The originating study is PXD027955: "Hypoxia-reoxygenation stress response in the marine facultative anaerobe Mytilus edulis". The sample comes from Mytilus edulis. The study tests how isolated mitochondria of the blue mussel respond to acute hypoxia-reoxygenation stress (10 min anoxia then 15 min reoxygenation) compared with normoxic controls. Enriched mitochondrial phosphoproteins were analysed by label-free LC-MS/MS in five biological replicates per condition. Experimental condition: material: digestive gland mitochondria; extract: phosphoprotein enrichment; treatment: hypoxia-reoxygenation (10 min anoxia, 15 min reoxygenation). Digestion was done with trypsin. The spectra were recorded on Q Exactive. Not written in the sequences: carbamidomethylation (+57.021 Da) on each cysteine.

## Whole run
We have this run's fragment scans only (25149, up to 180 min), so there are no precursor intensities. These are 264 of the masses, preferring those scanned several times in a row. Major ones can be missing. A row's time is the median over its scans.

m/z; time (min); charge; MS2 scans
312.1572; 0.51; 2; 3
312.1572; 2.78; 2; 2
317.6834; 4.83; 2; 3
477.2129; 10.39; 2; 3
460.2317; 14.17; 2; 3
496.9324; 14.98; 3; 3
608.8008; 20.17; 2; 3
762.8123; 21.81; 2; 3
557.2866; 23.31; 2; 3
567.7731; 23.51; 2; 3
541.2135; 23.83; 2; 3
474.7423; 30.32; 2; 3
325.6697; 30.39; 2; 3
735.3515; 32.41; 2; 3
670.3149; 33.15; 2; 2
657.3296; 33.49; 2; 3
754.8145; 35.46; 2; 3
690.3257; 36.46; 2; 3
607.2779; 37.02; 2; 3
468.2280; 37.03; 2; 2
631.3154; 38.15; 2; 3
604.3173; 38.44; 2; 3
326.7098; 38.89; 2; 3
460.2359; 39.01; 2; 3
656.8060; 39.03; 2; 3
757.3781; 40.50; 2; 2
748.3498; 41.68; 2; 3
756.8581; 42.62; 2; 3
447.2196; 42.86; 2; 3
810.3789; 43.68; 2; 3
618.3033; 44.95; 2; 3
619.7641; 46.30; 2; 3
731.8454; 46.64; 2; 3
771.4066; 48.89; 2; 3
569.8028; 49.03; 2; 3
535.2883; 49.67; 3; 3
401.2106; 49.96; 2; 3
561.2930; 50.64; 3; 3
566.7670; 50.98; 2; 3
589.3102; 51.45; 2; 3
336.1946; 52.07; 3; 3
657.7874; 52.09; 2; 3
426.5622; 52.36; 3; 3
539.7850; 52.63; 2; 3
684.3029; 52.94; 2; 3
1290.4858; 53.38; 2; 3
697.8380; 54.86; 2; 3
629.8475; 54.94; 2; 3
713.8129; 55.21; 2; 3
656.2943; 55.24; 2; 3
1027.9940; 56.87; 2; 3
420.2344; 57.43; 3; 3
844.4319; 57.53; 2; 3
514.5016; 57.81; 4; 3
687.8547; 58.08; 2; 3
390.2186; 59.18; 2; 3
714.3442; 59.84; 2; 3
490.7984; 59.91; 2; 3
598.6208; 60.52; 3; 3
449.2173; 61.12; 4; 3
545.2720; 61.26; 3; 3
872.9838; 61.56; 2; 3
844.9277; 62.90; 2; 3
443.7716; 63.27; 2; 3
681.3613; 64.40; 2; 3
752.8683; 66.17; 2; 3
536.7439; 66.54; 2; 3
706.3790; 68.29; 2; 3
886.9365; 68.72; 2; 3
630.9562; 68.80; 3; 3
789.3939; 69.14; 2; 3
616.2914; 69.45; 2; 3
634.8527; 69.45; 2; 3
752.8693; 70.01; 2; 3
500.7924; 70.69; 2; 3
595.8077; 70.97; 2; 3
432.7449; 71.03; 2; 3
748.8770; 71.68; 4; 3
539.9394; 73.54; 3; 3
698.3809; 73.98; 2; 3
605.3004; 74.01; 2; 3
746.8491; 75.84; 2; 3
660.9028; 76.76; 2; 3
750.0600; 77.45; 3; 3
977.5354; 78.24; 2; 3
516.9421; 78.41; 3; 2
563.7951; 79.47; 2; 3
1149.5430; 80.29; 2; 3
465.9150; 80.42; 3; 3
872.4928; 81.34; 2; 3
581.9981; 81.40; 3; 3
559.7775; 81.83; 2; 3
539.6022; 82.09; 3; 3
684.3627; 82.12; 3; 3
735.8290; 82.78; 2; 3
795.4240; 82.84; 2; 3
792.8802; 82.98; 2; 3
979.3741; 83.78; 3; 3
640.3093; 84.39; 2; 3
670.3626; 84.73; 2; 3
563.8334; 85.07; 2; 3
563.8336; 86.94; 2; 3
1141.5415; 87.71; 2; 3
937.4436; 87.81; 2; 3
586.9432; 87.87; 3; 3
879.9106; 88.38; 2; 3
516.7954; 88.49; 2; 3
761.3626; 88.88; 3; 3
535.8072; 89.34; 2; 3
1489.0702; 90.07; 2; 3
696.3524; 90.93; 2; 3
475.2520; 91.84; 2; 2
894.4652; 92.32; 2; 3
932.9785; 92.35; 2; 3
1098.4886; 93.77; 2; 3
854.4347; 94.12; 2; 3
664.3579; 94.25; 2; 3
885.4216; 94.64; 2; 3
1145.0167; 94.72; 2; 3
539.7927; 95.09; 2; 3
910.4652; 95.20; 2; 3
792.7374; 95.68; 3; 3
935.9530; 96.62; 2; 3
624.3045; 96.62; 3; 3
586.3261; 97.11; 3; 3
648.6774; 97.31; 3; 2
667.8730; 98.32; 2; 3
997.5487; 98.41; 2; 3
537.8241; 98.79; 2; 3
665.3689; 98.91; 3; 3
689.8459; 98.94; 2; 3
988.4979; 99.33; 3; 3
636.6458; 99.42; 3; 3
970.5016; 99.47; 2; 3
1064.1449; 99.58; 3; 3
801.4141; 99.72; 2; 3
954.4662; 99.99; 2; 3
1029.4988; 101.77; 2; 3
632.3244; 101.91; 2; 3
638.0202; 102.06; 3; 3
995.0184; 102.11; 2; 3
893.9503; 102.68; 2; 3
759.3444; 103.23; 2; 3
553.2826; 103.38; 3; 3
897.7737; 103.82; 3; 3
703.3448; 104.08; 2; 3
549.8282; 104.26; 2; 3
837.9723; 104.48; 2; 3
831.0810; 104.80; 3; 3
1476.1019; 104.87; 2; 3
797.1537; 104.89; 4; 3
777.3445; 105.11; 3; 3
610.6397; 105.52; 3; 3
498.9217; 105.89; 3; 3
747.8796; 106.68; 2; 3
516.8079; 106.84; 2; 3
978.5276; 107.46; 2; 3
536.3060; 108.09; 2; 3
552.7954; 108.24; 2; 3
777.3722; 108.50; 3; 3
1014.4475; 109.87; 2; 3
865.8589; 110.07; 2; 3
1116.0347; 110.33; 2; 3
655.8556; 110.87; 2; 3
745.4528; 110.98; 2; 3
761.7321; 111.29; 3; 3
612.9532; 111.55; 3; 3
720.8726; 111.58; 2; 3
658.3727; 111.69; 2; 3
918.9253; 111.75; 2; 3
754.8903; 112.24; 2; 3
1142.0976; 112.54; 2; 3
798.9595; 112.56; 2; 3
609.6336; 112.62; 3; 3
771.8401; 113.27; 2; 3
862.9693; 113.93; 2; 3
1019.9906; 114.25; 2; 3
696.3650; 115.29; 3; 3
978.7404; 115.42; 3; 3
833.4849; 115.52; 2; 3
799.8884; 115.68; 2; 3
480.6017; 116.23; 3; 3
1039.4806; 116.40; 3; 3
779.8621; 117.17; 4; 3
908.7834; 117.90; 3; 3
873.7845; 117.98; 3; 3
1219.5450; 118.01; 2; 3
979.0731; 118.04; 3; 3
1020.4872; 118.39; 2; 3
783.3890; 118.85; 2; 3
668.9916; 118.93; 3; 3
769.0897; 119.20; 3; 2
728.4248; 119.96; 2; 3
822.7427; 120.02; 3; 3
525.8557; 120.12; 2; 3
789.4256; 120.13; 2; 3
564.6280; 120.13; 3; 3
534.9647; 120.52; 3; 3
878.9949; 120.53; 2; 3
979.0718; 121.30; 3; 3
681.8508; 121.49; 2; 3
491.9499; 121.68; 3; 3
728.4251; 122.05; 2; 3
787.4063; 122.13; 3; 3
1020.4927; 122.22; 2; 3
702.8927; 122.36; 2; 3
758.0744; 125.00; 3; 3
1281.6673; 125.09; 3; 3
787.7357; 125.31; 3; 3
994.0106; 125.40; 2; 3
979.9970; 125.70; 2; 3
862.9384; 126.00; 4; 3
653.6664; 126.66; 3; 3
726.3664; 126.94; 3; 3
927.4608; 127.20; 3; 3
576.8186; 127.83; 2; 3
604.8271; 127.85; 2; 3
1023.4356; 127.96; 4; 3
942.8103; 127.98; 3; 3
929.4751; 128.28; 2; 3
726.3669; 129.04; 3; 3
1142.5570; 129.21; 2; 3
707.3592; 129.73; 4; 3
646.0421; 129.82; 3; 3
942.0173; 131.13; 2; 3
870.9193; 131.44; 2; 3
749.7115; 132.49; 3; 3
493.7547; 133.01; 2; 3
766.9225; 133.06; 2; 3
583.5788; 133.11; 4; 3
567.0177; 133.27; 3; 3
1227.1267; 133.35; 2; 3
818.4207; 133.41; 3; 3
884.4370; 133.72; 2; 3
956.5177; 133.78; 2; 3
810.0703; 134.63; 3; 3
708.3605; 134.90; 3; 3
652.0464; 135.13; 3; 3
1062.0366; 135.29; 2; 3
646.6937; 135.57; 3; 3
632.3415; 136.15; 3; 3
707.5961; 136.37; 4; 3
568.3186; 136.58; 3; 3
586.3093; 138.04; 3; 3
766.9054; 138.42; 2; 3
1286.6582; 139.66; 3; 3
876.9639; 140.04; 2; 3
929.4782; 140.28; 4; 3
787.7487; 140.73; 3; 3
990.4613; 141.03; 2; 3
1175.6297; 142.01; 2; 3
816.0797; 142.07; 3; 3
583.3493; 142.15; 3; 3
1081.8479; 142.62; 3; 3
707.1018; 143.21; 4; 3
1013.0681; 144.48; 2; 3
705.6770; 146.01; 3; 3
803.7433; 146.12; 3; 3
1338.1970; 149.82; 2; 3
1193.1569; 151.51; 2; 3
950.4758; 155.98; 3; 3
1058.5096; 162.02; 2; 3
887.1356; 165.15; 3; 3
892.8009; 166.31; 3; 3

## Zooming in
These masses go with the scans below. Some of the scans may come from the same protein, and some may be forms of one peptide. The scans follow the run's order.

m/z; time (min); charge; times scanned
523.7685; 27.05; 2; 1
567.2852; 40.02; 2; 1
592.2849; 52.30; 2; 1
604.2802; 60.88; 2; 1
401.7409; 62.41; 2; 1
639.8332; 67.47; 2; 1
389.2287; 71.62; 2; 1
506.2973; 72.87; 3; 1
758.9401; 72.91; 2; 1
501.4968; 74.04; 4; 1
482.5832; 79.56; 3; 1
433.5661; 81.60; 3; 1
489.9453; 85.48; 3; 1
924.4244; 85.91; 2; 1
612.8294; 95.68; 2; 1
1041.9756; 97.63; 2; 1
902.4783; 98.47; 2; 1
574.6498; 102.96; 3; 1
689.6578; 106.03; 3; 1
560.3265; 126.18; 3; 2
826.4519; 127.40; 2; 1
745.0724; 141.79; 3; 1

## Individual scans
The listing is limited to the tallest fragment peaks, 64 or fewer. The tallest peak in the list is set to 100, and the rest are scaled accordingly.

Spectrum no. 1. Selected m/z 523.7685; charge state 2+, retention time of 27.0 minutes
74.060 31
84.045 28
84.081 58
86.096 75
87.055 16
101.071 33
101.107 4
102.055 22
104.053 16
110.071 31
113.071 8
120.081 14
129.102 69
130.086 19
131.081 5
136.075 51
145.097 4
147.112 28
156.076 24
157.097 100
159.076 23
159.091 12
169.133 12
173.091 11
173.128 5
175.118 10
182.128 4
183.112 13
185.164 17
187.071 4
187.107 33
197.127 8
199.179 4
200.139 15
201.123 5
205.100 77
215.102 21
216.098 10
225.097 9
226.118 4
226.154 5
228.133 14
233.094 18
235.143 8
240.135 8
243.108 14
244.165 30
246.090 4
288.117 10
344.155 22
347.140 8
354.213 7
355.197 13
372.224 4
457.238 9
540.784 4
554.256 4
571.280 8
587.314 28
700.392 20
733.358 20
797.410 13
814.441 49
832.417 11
Putative IDs:
1. TMNLSQQPK | near certain, 99%
From: non-specific serine/threonine protein kinase (MEDL_68198, A0A8S3VL10)
Peaks accounted for: 205.100 a2, 86.096 immonium L/I, 129.102 y1-H2O, 84.081 immonium K-NH3, 814.441 y7, 101.071 immonium Q, 74.060 a1, 244.165 y2, 587.314 y5, 147.112 y1, 84.045 immonium Q-NH3, 344.155 int. SQQ, 700.392 y6, 130.086 y1-NH3, 233.094 b2, 87.055 immonium N, 104.053 immonium M, 355.197 y3-NH3, 797.410 y7-NH3, 457.238 int. LSQQ, 347.140 b3, 354.213 y3-H2O, 226.154 y2-H2O, 372.224 y3, 101.107 immonium K

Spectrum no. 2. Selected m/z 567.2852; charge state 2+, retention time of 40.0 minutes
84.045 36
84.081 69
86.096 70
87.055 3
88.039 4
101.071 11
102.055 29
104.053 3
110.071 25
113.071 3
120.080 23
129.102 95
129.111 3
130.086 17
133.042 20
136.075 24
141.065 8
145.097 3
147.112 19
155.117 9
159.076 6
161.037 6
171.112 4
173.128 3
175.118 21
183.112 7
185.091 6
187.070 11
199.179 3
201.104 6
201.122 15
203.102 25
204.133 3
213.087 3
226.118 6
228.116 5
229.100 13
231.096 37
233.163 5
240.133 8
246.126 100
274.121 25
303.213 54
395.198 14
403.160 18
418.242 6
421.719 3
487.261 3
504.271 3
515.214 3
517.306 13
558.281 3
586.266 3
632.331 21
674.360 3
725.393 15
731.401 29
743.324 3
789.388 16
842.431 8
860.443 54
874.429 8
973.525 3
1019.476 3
Putative IDs:
1. CLEVDVDKR | near certain, 99%
From: non-specific serine/threonine protein kinase (MEDL_68198, A0A8S3VL10)
Peaks accounted for: 246.126 a2, 86.096 immonium L/I, 84.081 immonium K-NH3, 303.213 y2, 860.443 y7, 84.045 immonium E-H2O, 731.401 y6, 102.055 immonium E, 274.121 b2, 175.118 y1, 632.331 y5, 133.042 a1, 403.160 b3, 517.306 y4, 842.431 y7-H2O, 418.242 y3, 88.039 immonium D, 558.281 prec-H2O^2, 421.719 y7-H2O^2, 129.111 immonium R, 973.525 y8, 487.261 y8^2

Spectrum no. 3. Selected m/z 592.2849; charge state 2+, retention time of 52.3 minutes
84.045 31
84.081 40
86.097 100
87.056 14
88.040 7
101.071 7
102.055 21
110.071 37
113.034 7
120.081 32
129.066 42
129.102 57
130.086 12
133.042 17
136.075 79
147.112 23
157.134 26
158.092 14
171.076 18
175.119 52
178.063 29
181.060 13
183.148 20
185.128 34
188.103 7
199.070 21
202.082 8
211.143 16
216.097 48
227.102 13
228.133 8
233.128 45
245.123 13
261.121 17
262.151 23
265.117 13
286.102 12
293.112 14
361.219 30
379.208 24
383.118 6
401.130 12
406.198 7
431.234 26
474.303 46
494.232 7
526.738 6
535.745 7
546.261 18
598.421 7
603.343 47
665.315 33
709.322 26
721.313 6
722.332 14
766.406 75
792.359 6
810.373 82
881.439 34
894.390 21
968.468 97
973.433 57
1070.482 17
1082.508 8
Putative IDs:
1. TNSDYELVSR | near certain, 99%
From: Sodium-dependent proline transporter,Sodium- and chloride-dependent neutral and basic amino acid transporter B(0+),Sodium- and chloride-dependent glycine transporter 2 (MEDL_45604, A0A8S3TTL9)
Peaks accounted for: 86.097 immonium L/I, 968.468 y8, 136.075 immonium Y, 766.406 y6, 175.119 y1, 216.097 b2, 603.343 y5, 474.303 y4, 881.439 y7, 84.045 immonium E-H2O, 361.219 y3, 262.151 y2, 199.070 b2-NH3, 102.055 immonium E, 158.092 y1-NH3, 87.056 immonium N, 293.112 int. YE, 265.117 int. YE-CO, 245.123 y2-NH3, 286.102 b3-NH3, 401.130 b4-NH3, 202.082 int. NS, 1082.508 y9, 188.103 a2, 406.198 int. YEL, 88.040 immonium D

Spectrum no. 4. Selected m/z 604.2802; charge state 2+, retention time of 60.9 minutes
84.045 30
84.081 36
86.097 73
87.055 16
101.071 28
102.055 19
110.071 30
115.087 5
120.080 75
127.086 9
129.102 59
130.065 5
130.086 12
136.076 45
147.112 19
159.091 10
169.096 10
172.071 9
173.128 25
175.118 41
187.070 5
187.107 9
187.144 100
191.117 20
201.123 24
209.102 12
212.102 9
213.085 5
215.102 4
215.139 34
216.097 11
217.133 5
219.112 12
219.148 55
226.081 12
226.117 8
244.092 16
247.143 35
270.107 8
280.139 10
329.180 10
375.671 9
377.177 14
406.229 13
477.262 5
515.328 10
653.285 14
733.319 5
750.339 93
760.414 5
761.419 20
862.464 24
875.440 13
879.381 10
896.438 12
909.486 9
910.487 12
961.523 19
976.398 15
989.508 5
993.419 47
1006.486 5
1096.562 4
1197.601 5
Putative IDs:
1. TLNEPFESDR | near certain, 99%
From: Uncharacterized protein (MEDL_28407, A0A8S3S0H1)
Peaks accounted for: 187.144 a2, 750.339 y6, 120.080 immonium F, 86.097 immonium L/I, 993.419 y8, 175.118 y1, 215.139 b2, 84.045 immonium E-H2O, 102.055 immonium E, 244.092 int. NE, 87.055 immonium N, 976.398 y8-NH3, 653.285 y5, 377.177 y3, 226.081 int. NE-H2O, 216.097 int. NE-CO, 879.381 y7, 329.180 b3, 375.671 y6^2, 733.319 y6-NH3

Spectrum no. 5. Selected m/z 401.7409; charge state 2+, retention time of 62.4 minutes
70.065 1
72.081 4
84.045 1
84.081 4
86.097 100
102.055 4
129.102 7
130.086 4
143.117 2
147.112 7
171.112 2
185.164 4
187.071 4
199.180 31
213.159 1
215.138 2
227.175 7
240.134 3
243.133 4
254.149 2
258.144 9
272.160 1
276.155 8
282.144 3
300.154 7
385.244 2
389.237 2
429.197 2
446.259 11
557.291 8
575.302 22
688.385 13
Putative IDs: no reliable match

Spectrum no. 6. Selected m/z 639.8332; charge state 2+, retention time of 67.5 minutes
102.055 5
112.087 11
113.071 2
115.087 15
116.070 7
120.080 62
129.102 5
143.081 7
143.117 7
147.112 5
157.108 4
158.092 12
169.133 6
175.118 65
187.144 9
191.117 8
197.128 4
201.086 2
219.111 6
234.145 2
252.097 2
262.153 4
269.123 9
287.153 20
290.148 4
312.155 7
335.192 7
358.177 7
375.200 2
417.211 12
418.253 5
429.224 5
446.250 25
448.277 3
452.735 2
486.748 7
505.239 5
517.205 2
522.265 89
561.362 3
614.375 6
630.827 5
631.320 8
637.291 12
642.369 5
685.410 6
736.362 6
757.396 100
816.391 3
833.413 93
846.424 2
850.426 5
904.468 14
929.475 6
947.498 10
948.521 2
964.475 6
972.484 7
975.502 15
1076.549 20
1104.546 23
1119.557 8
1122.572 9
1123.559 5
Putative IDs:
1. AAFRPVDFAER | near certain, 99%
From: Large ribosomal subunit protein uL2 (MEDL_49467, A0A8S3TTY1)
Peaks accounted for: 757.396 b7, 833.413 y7, 522.265 y4, 175.118 y1, 120.080 immonium F, 446.250 b4, 1104.546 b10, 1076.549 a10, 115.087 a2, 975.502 b9, 904.468 b8, 417.211 y7^2, 158.092 y1-NH3, 637.291 y5, 112.087 immonium R-NH3, 631.320 prec-NH3^2, 1119.557 y9-NH3, 191.117 int. AF-CO, 312.155 int. PVD, 486.748 y8-NH3^2, 972.484 y8-NH3, 143.081 b2, 169.133 int. PV-CO, 736.362 y6, 614.375 a6, 219.111 int. AF, 102.055 immonium E, 418.253 a4, 429.224 b4-NH3, 630.827 prec-H2O^2, 642.369 b6, 505.239 y4-NH3, 197.128 int. PV, 290.148 b3, 157.108 y1-H2O, 262.153 a3, 816.391 y7-NH3, 201.086 int. AE, 375.200 y3, 452.735 b8^2

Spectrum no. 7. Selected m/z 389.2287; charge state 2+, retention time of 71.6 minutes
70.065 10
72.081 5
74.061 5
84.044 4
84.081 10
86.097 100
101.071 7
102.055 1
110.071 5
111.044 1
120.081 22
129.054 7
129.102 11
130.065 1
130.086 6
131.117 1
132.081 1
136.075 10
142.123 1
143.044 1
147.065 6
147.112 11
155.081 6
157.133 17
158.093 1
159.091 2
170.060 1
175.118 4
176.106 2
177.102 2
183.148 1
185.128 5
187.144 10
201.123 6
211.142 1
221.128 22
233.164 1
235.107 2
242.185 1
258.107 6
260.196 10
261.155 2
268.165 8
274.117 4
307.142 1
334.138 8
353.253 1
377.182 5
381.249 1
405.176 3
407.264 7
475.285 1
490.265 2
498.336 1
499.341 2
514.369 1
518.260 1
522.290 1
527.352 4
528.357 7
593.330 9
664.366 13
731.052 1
Putative IDs:
1. LAADFLK | near certain, 98%
From: aspartate transaminase (MEDL_51189, A0A8S3U0D9)
Peaks accounted for: 86.097 immonium L/I, 120.081 immonium F, 157.133 a2, 664.366 y6, 129.102 y1-H2O, 147.112 y1, 84.081 immonium K-NH3, 260.196 y2, 593.330 y5, 334.138 int. ADF, 407.264 y3, 130.086 y1-NH3, 258.107 int. AAD, 185.128 b2, 405.176 int. AADF, 490.265 a5, 522.290 y4, 242.185 y2-H2O, 518.260 b5

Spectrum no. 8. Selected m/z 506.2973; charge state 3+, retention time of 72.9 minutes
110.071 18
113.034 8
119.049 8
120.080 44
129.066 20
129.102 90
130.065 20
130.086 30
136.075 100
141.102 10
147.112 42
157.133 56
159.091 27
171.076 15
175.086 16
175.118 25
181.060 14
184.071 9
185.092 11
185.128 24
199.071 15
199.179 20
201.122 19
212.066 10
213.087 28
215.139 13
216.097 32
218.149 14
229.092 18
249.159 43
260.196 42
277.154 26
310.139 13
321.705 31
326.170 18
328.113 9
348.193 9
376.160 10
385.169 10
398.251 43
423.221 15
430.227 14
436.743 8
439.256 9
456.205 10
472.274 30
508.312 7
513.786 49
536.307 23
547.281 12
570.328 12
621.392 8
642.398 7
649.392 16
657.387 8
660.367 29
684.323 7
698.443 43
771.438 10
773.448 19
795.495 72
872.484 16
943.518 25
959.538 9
Putative IDs:
1. ALYLIATNGKPDIK | near certain, 99%
From: non-specific serine/threonine protein kinase (MEDL_68198, A0A8S3VL10)
Peaks accounted for: 136.075 immonium Y, 129.102 y1-H2O, 157.133 a2, 260.196 y2, 147.112 y1, 130.086 y1-NH3, 472.274 y4, 943.518 y9, 185.128 b2, 326.170 int. PDI, 872.484 y8, 771.438 y7, 348.193 b3, 436.743 y8^2, 657.387 y6

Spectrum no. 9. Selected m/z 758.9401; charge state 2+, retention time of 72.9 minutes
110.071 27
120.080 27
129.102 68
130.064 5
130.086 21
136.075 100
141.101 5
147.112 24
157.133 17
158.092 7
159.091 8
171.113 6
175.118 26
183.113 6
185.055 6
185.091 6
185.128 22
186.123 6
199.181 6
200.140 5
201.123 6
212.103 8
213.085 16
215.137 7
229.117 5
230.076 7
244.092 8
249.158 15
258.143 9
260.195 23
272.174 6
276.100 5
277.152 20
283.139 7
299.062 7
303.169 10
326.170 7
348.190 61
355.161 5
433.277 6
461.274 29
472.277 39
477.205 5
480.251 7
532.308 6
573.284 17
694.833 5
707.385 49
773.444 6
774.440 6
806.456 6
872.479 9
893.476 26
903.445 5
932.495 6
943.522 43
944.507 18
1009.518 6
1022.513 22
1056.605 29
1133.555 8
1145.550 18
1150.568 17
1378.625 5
Same neutral mass as scan 8, in a different charge state and at about the same time. Shared peaks include scan 8's b2, b3, y1, y2, y4, y8 and y9.
Putative IDs:
1. ALYLIATNGKPDIK | near certain, 99%
From: non-specific serine/threonine protein kinase (MEDL_68198, A0A8S3VL10)
Peaks accounted for: 136.075 immonium Y, 129.102 y1-H2O, 348.190 b3, 943.522 y9, 472.277 y4, 461.274 b4, 1056.605 y10, 147.112 y1, 260.195 y2, 185.128 b2, 130.086 y1-NH3, 277.152 int. LY, 157.133 a2, 213.085 int. PD, 249.158 int. LY-CO, 872.479 y8, 326.170 int. PDI, 433.277 a4, 186.123 int. GK, 185.091 int. PD-CO, 201.123 int. DI-CO, 229.117 int. DI

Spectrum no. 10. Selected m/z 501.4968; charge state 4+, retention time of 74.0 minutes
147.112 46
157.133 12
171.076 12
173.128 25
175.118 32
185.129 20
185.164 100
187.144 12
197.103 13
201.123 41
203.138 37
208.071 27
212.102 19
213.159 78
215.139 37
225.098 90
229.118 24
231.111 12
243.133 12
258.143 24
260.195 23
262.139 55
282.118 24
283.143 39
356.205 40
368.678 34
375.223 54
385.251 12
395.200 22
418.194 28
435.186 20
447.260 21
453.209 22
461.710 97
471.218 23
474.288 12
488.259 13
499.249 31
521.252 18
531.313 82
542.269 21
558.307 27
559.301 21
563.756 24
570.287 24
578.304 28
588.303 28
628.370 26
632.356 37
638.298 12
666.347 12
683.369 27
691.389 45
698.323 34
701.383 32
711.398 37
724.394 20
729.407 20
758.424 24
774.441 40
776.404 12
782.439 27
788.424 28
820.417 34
Putative IDs:
1. SHGIFHGADFGTGSTGVLDK | near certain, 99%
From: CPD (MEDL_19224, A0A8S3RAL8)
Peaks accounted for: 461.710 b9^2, 225.098 b2, 531.313 y5, 262.139 y2, 375.223 y3, 147.112 y1, 632.356 y6, 368.678 b7^2, 701.383 y7-H2O, 282.118 b3, 258.143 int. TGV, 563.756 b11^2, 395.200 b4, 542.269 b5, 197.103 a2, 776.404 y8, 474.288 y4

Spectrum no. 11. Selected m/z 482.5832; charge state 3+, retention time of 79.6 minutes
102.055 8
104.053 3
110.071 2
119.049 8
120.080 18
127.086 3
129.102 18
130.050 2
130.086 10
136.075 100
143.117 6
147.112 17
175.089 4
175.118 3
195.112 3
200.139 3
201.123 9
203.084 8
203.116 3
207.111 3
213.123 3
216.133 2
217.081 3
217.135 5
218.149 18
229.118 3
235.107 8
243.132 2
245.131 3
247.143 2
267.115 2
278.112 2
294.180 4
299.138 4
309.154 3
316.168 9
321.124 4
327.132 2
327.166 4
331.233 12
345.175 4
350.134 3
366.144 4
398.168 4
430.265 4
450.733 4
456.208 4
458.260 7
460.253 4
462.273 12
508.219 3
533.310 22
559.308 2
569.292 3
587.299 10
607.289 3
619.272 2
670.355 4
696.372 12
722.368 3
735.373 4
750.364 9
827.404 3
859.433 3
Putative IDs: no peptide assigned

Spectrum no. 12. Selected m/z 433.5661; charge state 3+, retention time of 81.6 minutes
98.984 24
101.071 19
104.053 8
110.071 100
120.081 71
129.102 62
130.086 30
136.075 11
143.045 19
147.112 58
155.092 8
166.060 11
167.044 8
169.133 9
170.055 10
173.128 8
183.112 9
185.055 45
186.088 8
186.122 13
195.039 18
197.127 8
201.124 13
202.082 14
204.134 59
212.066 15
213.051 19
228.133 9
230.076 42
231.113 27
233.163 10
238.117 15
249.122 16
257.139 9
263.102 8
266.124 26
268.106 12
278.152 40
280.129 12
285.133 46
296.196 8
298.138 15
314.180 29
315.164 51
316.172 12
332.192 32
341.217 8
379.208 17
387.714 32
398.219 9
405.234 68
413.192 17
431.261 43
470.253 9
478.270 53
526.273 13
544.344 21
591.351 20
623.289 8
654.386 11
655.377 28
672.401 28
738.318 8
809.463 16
Putative IDs:
1. DNLFHQIVQGK | near certain, 99%
From: Peripheral plasma membrane protein CASK (MEDL_45082, A0A8S3TPR1)
Peaks accounted for: 110.071 immonium H, 120.081 immonium F, 405.234 y7^2, 129.102 y1-H2O, 204.134 y2, 147.112 y1, 315.164 a3, 285.133 int. FH, 431.261 y4, 230.076 b2, 332.192 y3, 130.086 y1-NH3, 314.180 y3-H2O, 672.401 y6, 655.377 y6-NH3, 266.124 int. HQ, 544.344 y5, 213.051 b2-NH3, 101.071 immonium Q, 379.208 int. HQI, 413.192 int. FHQ, 809.463 y7, 212.066 b2-H2O, 202.082 a2, 526.273 int. LFHQ, 186.122 y2-H2O, 257.139 int. FH-CO, 228.133 int. NL, 398.219 int. LFH, 470.253 y8-NH3^2, 738.318 b6-NH3, 341.217 int. QIV, 186.088 int. QG

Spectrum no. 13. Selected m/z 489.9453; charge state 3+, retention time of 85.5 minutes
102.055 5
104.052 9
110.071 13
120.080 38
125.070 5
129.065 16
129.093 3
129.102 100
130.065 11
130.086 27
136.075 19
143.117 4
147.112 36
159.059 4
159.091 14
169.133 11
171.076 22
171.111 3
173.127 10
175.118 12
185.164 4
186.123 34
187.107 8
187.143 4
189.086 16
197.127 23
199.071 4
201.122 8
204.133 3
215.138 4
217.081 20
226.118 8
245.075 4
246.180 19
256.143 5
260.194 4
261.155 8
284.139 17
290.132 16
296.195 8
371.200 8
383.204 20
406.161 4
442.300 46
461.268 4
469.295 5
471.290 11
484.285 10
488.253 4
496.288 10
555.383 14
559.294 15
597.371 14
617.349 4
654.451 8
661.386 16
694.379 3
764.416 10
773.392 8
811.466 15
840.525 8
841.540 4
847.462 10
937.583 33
Putative IDs:
1. TDEGKPWVLPVVK | near certain, 99%
From: aspartate transaminase (MEDL_51189, A0A8S3U0D9)
Peaks accounted for: 129.102 y1-H2O, 442.300 y4, 147.112 y1, 937.583 y8, 130.086 y1-NH3, 383.204 int. PWV, 217.081 b2, 246.180 y2, 189.086 a2, 555.383 y5, 159.091 immonium W, 496.288 int. PWVL, 173.127 y3^2, 296.195 int. PVV, 840.525 y7, 654.451 y6, 102.055 immonium E, 469.295 y8^2, 199.071 b2-H2O

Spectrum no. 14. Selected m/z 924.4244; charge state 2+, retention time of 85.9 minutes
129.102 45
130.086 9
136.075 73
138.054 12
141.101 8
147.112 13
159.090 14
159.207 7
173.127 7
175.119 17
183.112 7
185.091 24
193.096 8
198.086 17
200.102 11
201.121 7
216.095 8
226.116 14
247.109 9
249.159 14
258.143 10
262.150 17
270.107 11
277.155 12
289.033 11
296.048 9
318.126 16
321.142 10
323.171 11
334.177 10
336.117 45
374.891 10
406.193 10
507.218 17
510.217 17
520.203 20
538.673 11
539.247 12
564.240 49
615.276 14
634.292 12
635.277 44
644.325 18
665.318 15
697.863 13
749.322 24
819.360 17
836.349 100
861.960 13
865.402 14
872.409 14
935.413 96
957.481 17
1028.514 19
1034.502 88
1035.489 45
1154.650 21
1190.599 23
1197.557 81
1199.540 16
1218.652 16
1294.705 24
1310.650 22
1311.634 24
Putative IDs:
1. TTDGYLYVVSNAGCAEK | near certain, 99%
From: Aminomethyltransferase (MEDL_8693, A0A8S3QDV7)
Peaks accounted for: 836.349 y8, 935.413 y9, 1034.502 y10, 1197.557 y11, 136.075 immonium Y, 564.240 y5, 336.117 int. DGY, 129.102 y1-H2O, 635.277 y6, 749.322 y7, 185.091 b2-H2O, 1310.650 y12, 520.203 b5-H2O, 507.218 y4, 318.126 b3, 865.402 y16-NH3^2, 249.159 int. YL-CO, 147.112 y1, 277.155 int. YL, 258.143 y2-H2O, 130.086 y1-NH3

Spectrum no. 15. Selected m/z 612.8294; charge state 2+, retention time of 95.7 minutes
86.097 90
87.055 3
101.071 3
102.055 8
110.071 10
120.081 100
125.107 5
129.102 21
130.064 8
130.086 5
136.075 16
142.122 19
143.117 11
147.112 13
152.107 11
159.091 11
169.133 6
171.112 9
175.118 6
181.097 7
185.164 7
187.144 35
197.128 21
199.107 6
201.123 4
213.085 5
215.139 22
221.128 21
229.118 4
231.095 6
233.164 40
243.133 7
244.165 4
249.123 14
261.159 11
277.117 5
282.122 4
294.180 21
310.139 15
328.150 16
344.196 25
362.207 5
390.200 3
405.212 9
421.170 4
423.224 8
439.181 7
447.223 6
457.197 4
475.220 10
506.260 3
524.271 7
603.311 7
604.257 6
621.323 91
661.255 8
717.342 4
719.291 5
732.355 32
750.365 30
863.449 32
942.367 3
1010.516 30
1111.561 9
Putative IDs:
1. LTFIEPTEFK | near certain, 99%
From: CPD (MEDL_19224, A0A8S3RAL8)
Peaks accounted for: 120.081 immonium F, 621.323 y5, 86.097 immonium L/I, 233.164 int. FI-CO, 187.144 a2, 863.449 y7, 732.355 y6-H2O, 750.365 y6, 1010.516 y8, 344.196 b3-H2O, 215.139 b2, 221.128 int. TF-CO, 197.128 b2-H2O, 129.102 y1-H2O, 294.180 y2, 328.150 int. EPT, 310.139 int. EPT-H2O, 249.123 int. TF, 147.112 y1, 261.159 int. FI, 475.220 int. PTEF, 1111.561 y9, 171.112 int. PT-CO, 405.212 y3-H2O, 423.224 y3, 102.055 immonium E, 181.097 int. PT-H2O, 524.271 y4, 243.133 int. IE, 603.311 y5-H2O, 231.095 int. TE, 199.107 int. PT, 213.085 int. TE-H2O, 277.117 int. EF, 130.086 y1-NH3, 362.207 b3, 506.260 y4-H2O, 390.200 int. FIE

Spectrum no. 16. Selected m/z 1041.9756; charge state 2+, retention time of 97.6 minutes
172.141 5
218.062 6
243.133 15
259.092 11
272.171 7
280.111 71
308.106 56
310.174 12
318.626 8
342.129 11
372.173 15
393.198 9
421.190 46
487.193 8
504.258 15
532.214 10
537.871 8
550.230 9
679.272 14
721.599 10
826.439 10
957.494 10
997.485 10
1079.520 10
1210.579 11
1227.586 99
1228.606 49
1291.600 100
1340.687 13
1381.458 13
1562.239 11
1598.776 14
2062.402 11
Putative IDs:
1. CFIEEIPDETM(ox)VVGHYK | near certain, 99%
From: TMED4_9_11 (MEDL_44841, A0A8S3TF10)
Peaks accounted for: 1291.600 y11, 280.111 a2, 308.106 b2, 421.190 b3, 372.173 int. IEE, 504.258 y4, 243.133 int. IE, 679.272 b5, 1598.776 y14-CH4SO, 1340.687 y12-CH4SO, 310.174 y2, 342.129 int. PDE, 259.092 int. EE, 532.214 b4-H2O, 1079.520 y9, 393.198 a3, 550.230 b4

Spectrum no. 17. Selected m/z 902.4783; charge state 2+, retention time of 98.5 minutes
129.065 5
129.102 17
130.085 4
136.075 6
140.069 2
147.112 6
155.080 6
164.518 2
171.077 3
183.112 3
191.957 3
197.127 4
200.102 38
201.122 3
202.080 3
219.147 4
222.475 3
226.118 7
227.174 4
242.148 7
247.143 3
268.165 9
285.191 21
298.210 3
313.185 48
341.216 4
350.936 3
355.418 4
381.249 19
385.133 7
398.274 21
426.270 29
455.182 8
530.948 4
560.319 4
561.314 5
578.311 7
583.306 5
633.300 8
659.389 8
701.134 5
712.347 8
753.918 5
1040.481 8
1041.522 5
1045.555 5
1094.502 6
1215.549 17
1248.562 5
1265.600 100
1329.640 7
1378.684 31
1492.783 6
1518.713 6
Putative IDs:
1. GAALILPQNDVESTFTK | near certain, 99%
From: protein-serine/threonine phosphatase (MEDL_69111, A0A8S3VR28)
Peaks accounted for: 1265.600 y11, 313.185 b4, 200.102 b3, 1378.684 y12, 426.270 b5, 285.191 a4, 398.274 a5, 129.102 y1-H2O, 1040.481 y9, 633.300 y11^2, 712.347 y6, 226.118 int. PQ, 147.112 y1, 1248.562 y11-NH3, 583.306 y5, 129.065 b2, 130.085 y1-NH3, 227.174 int. LI, 298.210 int. ALI

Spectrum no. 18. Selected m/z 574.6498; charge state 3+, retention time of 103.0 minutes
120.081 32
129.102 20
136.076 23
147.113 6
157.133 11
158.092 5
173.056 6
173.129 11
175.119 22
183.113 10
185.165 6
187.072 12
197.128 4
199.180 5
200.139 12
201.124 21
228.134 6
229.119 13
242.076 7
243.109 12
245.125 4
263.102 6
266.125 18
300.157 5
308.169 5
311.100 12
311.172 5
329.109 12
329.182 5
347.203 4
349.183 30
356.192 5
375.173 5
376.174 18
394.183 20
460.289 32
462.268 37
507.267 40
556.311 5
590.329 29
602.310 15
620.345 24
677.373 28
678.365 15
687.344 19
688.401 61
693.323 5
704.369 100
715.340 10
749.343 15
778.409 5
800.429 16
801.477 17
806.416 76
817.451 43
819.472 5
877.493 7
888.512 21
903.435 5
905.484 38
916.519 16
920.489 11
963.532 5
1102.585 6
Putative IDs:
1. HQQLLGEVLNQLSSR | near certain, 99%
From: Cullin-1 (MEDL_38911, A0A8S3SWJ6)
Peaks accounted for: 704.369 y6, 806.416 b7, 817.451 y7, 507.267 b4, 905.484 b8, 462.268 y4, 349.183 y3, 590.329 y5, 677.373 b6, 620.345 b5, 175.119 y1, 201.124 int. LS, 394.183 b3, 687.344 y6-NH3, 266.125 b2, 376.174 b3-H2O, 800.429 y7-NH3, 916.519 y8, 229.119 int. EV, 243.109 int. NQ, 200.139 int. LN-CO, 187.072 int. GE, 173.129 int. LS-CO, 183.113 int. LS-H2O, 877.493 a8, 228.134 int. LN, 1102.585 y10, 311.172 int. QLS-H2O, 356.192 int. LNQ, 158.092 y1-NH3, 300.157 int. LGE, 329.182 int. QLS, 245.125 y2-NH3

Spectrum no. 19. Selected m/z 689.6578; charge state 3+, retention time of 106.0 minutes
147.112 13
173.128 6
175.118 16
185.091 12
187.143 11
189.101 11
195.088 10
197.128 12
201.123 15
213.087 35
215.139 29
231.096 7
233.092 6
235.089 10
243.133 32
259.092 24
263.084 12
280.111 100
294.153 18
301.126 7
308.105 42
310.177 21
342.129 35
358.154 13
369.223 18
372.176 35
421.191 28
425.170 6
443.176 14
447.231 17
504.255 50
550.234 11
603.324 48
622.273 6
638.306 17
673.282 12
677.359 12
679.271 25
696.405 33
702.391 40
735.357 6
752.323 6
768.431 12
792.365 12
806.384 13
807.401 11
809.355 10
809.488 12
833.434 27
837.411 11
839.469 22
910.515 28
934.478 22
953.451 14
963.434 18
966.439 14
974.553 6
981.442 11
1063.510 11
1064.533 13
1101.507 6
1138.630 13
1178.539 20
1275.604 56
Against scan 16, the neutral mass is about 15.99 Da lighter. The peaks in common include scan 16's b2, b3, b4, b5, y2 and y4. Moved by the same mass: that scan's y11 to 1275.604.
Putative IDs:
1. CFIEEIPDETMVVGHYK | near certain, 99%
From: TMED4_9_11 (MEDL_44841, A0A8S3TF10)
Peaks accounted for: 280.111 a2, 1275.604 y11, 504.255 y4, 603.324 y5, 308.105 b2, 702.391 y6, 372.176 int. IEE, 213.087 int. PD, 342.129 int. PDE, 243.133 int. IE, 215.139 int. IE-CO, 421.191 b3, 833.434 y7, 679.271 b5, 259.092 int. EE, 934.478 y8, 310.177 y2, 1178.539 y10, 294.153 int. VGH, 447.231 y3, 638.306 y11^2, 443.176 int. PDET, 147.112 y1, 792.365 b6, 673.282 int. PDETMV, 185.091 int. PD-CO, 1063.510 y9, 550.234 b4, 195.088 int. GH, 231.096 int. ET, 301.126 int. HY

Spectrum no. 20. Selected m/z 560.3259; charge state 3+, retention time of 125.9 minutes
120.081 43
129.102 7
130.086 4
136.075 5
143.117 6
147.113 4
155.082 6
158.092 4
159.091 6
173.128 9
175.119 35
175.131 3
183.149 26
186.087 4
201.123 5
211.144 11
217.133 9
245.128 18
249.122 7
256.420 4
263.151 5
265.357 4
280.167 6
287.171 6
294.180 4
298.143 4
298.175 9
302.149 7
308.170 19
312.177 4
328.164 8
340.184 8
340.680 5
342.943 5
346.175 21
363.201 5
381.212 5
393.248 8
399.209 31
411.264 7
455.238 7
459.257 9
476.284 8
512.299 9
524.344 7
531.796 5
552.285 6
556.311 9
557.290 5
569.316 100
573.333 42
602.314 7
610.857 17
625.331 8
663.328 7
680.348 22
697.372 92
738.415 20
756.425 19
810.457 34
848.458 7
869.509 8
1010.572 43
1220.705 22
Putative IDs:
1. LPFTPISLLQGISHR | near certain, 99%
From: Calcium load-activated calcium channel (MEDL_46382, A0A8S3TJG7)
Peaks accounted for: 569.316 y5, 697.372 y6, 120.081 immonium F, 1010.572 y9, 175.119 y1, 810.457 y7, 399.209 y3, 183.149 a2, 680.348 y6-NH3, 1220.705 y11, 346.175 int. PFT, 738.415 b7-H2O, 756.425 b7, 245.128 int. PF, 610.857 y11^2, 211.144 b2, 459.257 b4, 512.299 y4, 217.133 int. PF-CO, 556.311 b5, 173.128 int. IS-CO, 298.175 int. PIS, 869.509 b8, 340.184 y6-H2O^2, 328.164 int. PFT-H2O, 524.344 int. PISLL, 249.122 int. FT, 280.167 int. PIS-H2O, 552.285 y5-NH3, 340.680 y6-NH3^2, 201.123 int. IS, 312.177 y2, 186.087 int. QG, 158.092 y1-NH3

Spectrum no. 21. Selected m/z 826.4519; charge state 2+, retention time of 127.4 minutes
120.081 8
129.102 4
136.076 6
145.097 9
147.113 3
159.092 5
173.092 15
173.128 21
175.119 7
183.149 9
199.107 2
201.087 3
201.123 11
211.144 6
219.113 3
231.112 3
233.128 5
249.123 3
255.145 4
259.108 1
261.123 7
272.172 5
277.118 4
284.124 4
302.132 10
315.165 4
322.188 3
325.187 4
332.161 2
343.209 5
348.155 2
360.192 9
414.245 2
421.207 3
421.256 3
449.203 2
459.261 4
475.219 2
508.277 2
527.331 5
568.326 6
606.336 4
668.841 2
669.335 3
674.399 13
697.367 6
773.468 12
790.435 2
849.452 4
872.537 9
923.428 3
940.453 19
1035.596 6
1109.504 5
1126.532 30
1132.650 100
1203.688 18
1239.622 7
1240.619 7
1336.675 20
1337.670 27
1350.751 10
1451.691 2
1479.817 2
Putative IDs:
1. TAEFAPYVVFIAAPR | very likely, 90%
From: Peripheral plasma membrane protein CASK (MEDL_45082, A0A8S3TPR1)
Peaks accounted for: 1132.650 y10, 1203.688 y11, 173.092 b2, 674.399 y6, 773.468 y7, 1350.751 y12, 302.132 b3, 872.537 y8, 360.192 int. PYV, 145.097 a2, 120.081 immonium F, 261.123 int. PY, 175.119 y1, 1035.596 y9, 136.076 immonium Y, 343.209 y3, 233.128 int. PY-CO, 527.331 y5, 272.172 y2, 277.118 int. EF, 255.145 y2-NH3, 284.124 b3-H2O, 459.261 int. PYVV, 201.087 int. AE, 249.123 int. EF-CO, 219.113 int. FA, 421.207 a4, 414.245 y4, 348.155 int. AEF, 449.203 b4, 332.161 int. APY, 259.108 int. EF-H2O
Probably mixed in: SLNPLWNEEFVFR, 2+, precursor 825.92. Ions: 201.123 b2, 315.165 b3, 322.188 y2, 421.256 y3, 568.326 y4, 697.367 y5, 940.453 y7, 1126.532 y8, 1239.622 y9, 1336.675 y10

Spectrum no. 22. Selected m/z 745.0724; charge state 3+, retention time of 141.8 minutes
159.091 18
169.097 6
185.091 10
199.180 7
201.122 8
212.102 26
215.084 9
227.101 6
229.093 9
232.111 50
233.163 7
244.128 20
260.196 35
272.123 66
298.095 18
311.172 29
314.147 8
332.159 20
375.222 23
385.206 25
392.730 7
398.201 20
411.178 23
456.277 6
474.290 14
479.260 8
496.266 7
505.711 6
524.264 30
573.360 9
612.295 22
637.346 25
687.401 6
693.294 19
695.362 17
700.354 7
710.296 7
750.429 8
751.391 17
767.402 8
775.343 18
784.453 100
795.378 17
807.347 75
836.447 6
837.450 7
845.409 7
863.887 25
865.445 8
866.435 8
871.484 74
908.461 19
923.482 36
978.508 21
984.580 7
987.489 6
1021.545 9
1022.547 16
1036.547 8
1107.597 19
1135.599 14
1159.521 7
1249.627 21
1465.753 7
Putative IDs:
1. DGVLICHLLNNLSPNVVDLK | near certain, 99%
From: VAV (MEDL_67046, A0A8S3VDH0)
Peaks accounted for: 784.453 y7, 871.484 y8, 272.123 b3, 260.196 y2, 524.264 int. LICH, 311.172 int. PNV, 212.102 int. PN, 385.206 b4, 411.178 int. ICH, 375.222 y3, 978.508 b18-H2O^2, 1249.627 b11, 398.201 int. SPNV, 244.128 a3, 908.461 b8, 298.095 int. CH, 795.378 b7, 474.290 y4, 185.091 int. SP, 1021.545 b9, 573.360 y5, 229.093 int. NN, 201.122 int. LS, 392.730 y7^2, 687.401 y6, 456.277 y4-H2O

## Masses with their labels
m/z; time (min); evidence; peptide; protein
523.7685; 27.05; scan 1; TMNLSQQPK; non-specific serine/threonine protein kinase (A0A8S3VL10)
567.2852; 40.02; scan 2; CLEVDVDKR; non-specific serine/threonine protein kinase (A0A8S3VL10)
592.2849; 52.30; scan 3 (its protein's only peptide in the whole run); TNSDYELVSR; Sodium-dependent proline transporter,Sodium- and chloride-dependent neutral and basic amino acid transporter B(0+),Sodium- and chloride-dependent glycine transporter 2 (A0A8S3TTL9) (rests on one peptide)
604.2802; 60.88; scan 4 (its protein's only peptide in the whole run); TLNEPFESDR; Uncharacterized protein (A0A8S3S0H1) (rests on one peptide)
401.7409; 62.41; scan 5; unknown; -
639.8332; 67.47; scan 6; AAFRPVDFAER; Large ribosomal subunit protein uL2 (A0A8S3TTY1)
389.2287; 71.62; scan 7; LAADFLK; aspartate transaminase (A0A8S3U0D9)
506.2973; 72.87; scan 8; ALYLIATNGKPDIK; non-specific serine/threonine protein kinase (A0A8S3VL10)
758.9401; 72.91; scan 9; ALYLIATNGKPDIK; non-specific serine/threonine protein kinase (A0A8S3VL10)
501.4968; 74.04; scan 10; SHGIFHGADFGTGSTGVLDK; CPD (A0A8S3RAL8)
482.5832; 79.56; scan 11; unknown; -
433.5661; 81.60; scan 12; DNLFHQIVQGK; Peripheral plasma membrane protein CASK (A0A8S3TPR1)
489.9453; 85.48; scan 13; TDEGKPWVLPVVK; aspartate transaminase (A0A8S3U0D9)
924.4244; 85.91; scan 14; TTDGYLYVVSNAGCAEK; Aminomethyltransferase (A0A8S3QDV7)
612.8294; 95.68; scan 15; LTFIEPTEFK; CPD (A0A8S3RAL8)
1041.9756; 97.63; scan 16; CFIEEIPDETM(ox)VVGHYK; TMED4_9_11 (A0A8S3TF10)
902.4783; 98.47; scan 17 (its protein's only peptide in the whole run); GAALILPQNDVESTFTK; protein-serine/threonine phosphatase (A0A8S3VR28) (rests on one peptide)
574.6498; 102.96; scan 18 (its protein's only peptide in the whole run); HQQLLGEVLNQLSSR; Cullin-1 (A0A8S3SWJ6) (rests on one peptide)
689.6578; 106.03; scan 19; CFIEEIPDETMVVGHYK; TMED4_9_11 (A0A8S3TF10)
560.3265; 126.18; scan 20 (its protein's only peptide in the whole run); LPFTPISLLQGISHR; Calcium load-activated calcium channel (A0A8S3TJG7) (rests on one peptide)
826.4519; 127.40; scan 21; TAEFAPYVVFIAAPR; Peripheral plasma membrane protein CASK (A0A8S3TPR1)
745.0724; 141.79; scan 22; DGVLICHLLNNLSPNVVDLK; VAV (A0A8S3VDH0)

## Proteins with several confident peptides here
- Scans 1, 2, 8 and 9: 3 peptides of non-specific serine/threonine protein kinase (MEDL_68198, A0A8S3VL10). These scans cover residues 346-354, 522-535 and 551-559 of its 594 residues.
- Scans 7 and 13: 2 peptides of aspartate transaminase (MEDL_51189, A0A8S3U0D9). These scans cover residues 41-53 and 113-119 of its 313 residues.
- Scans 10 and 15: 2 peptides of CPD (MEDL_19224, A0A8S3RAL8). These scans cover residues 312-321 and 882-901 of its 1791 residues.
- Scans 12 and 21: 2 peptides of Peripheral plasma membrane protein CASK (MEDL_45082, A0A8S3TPR1). These scans cover residues 272-282 and 801-815 of its 887 residues.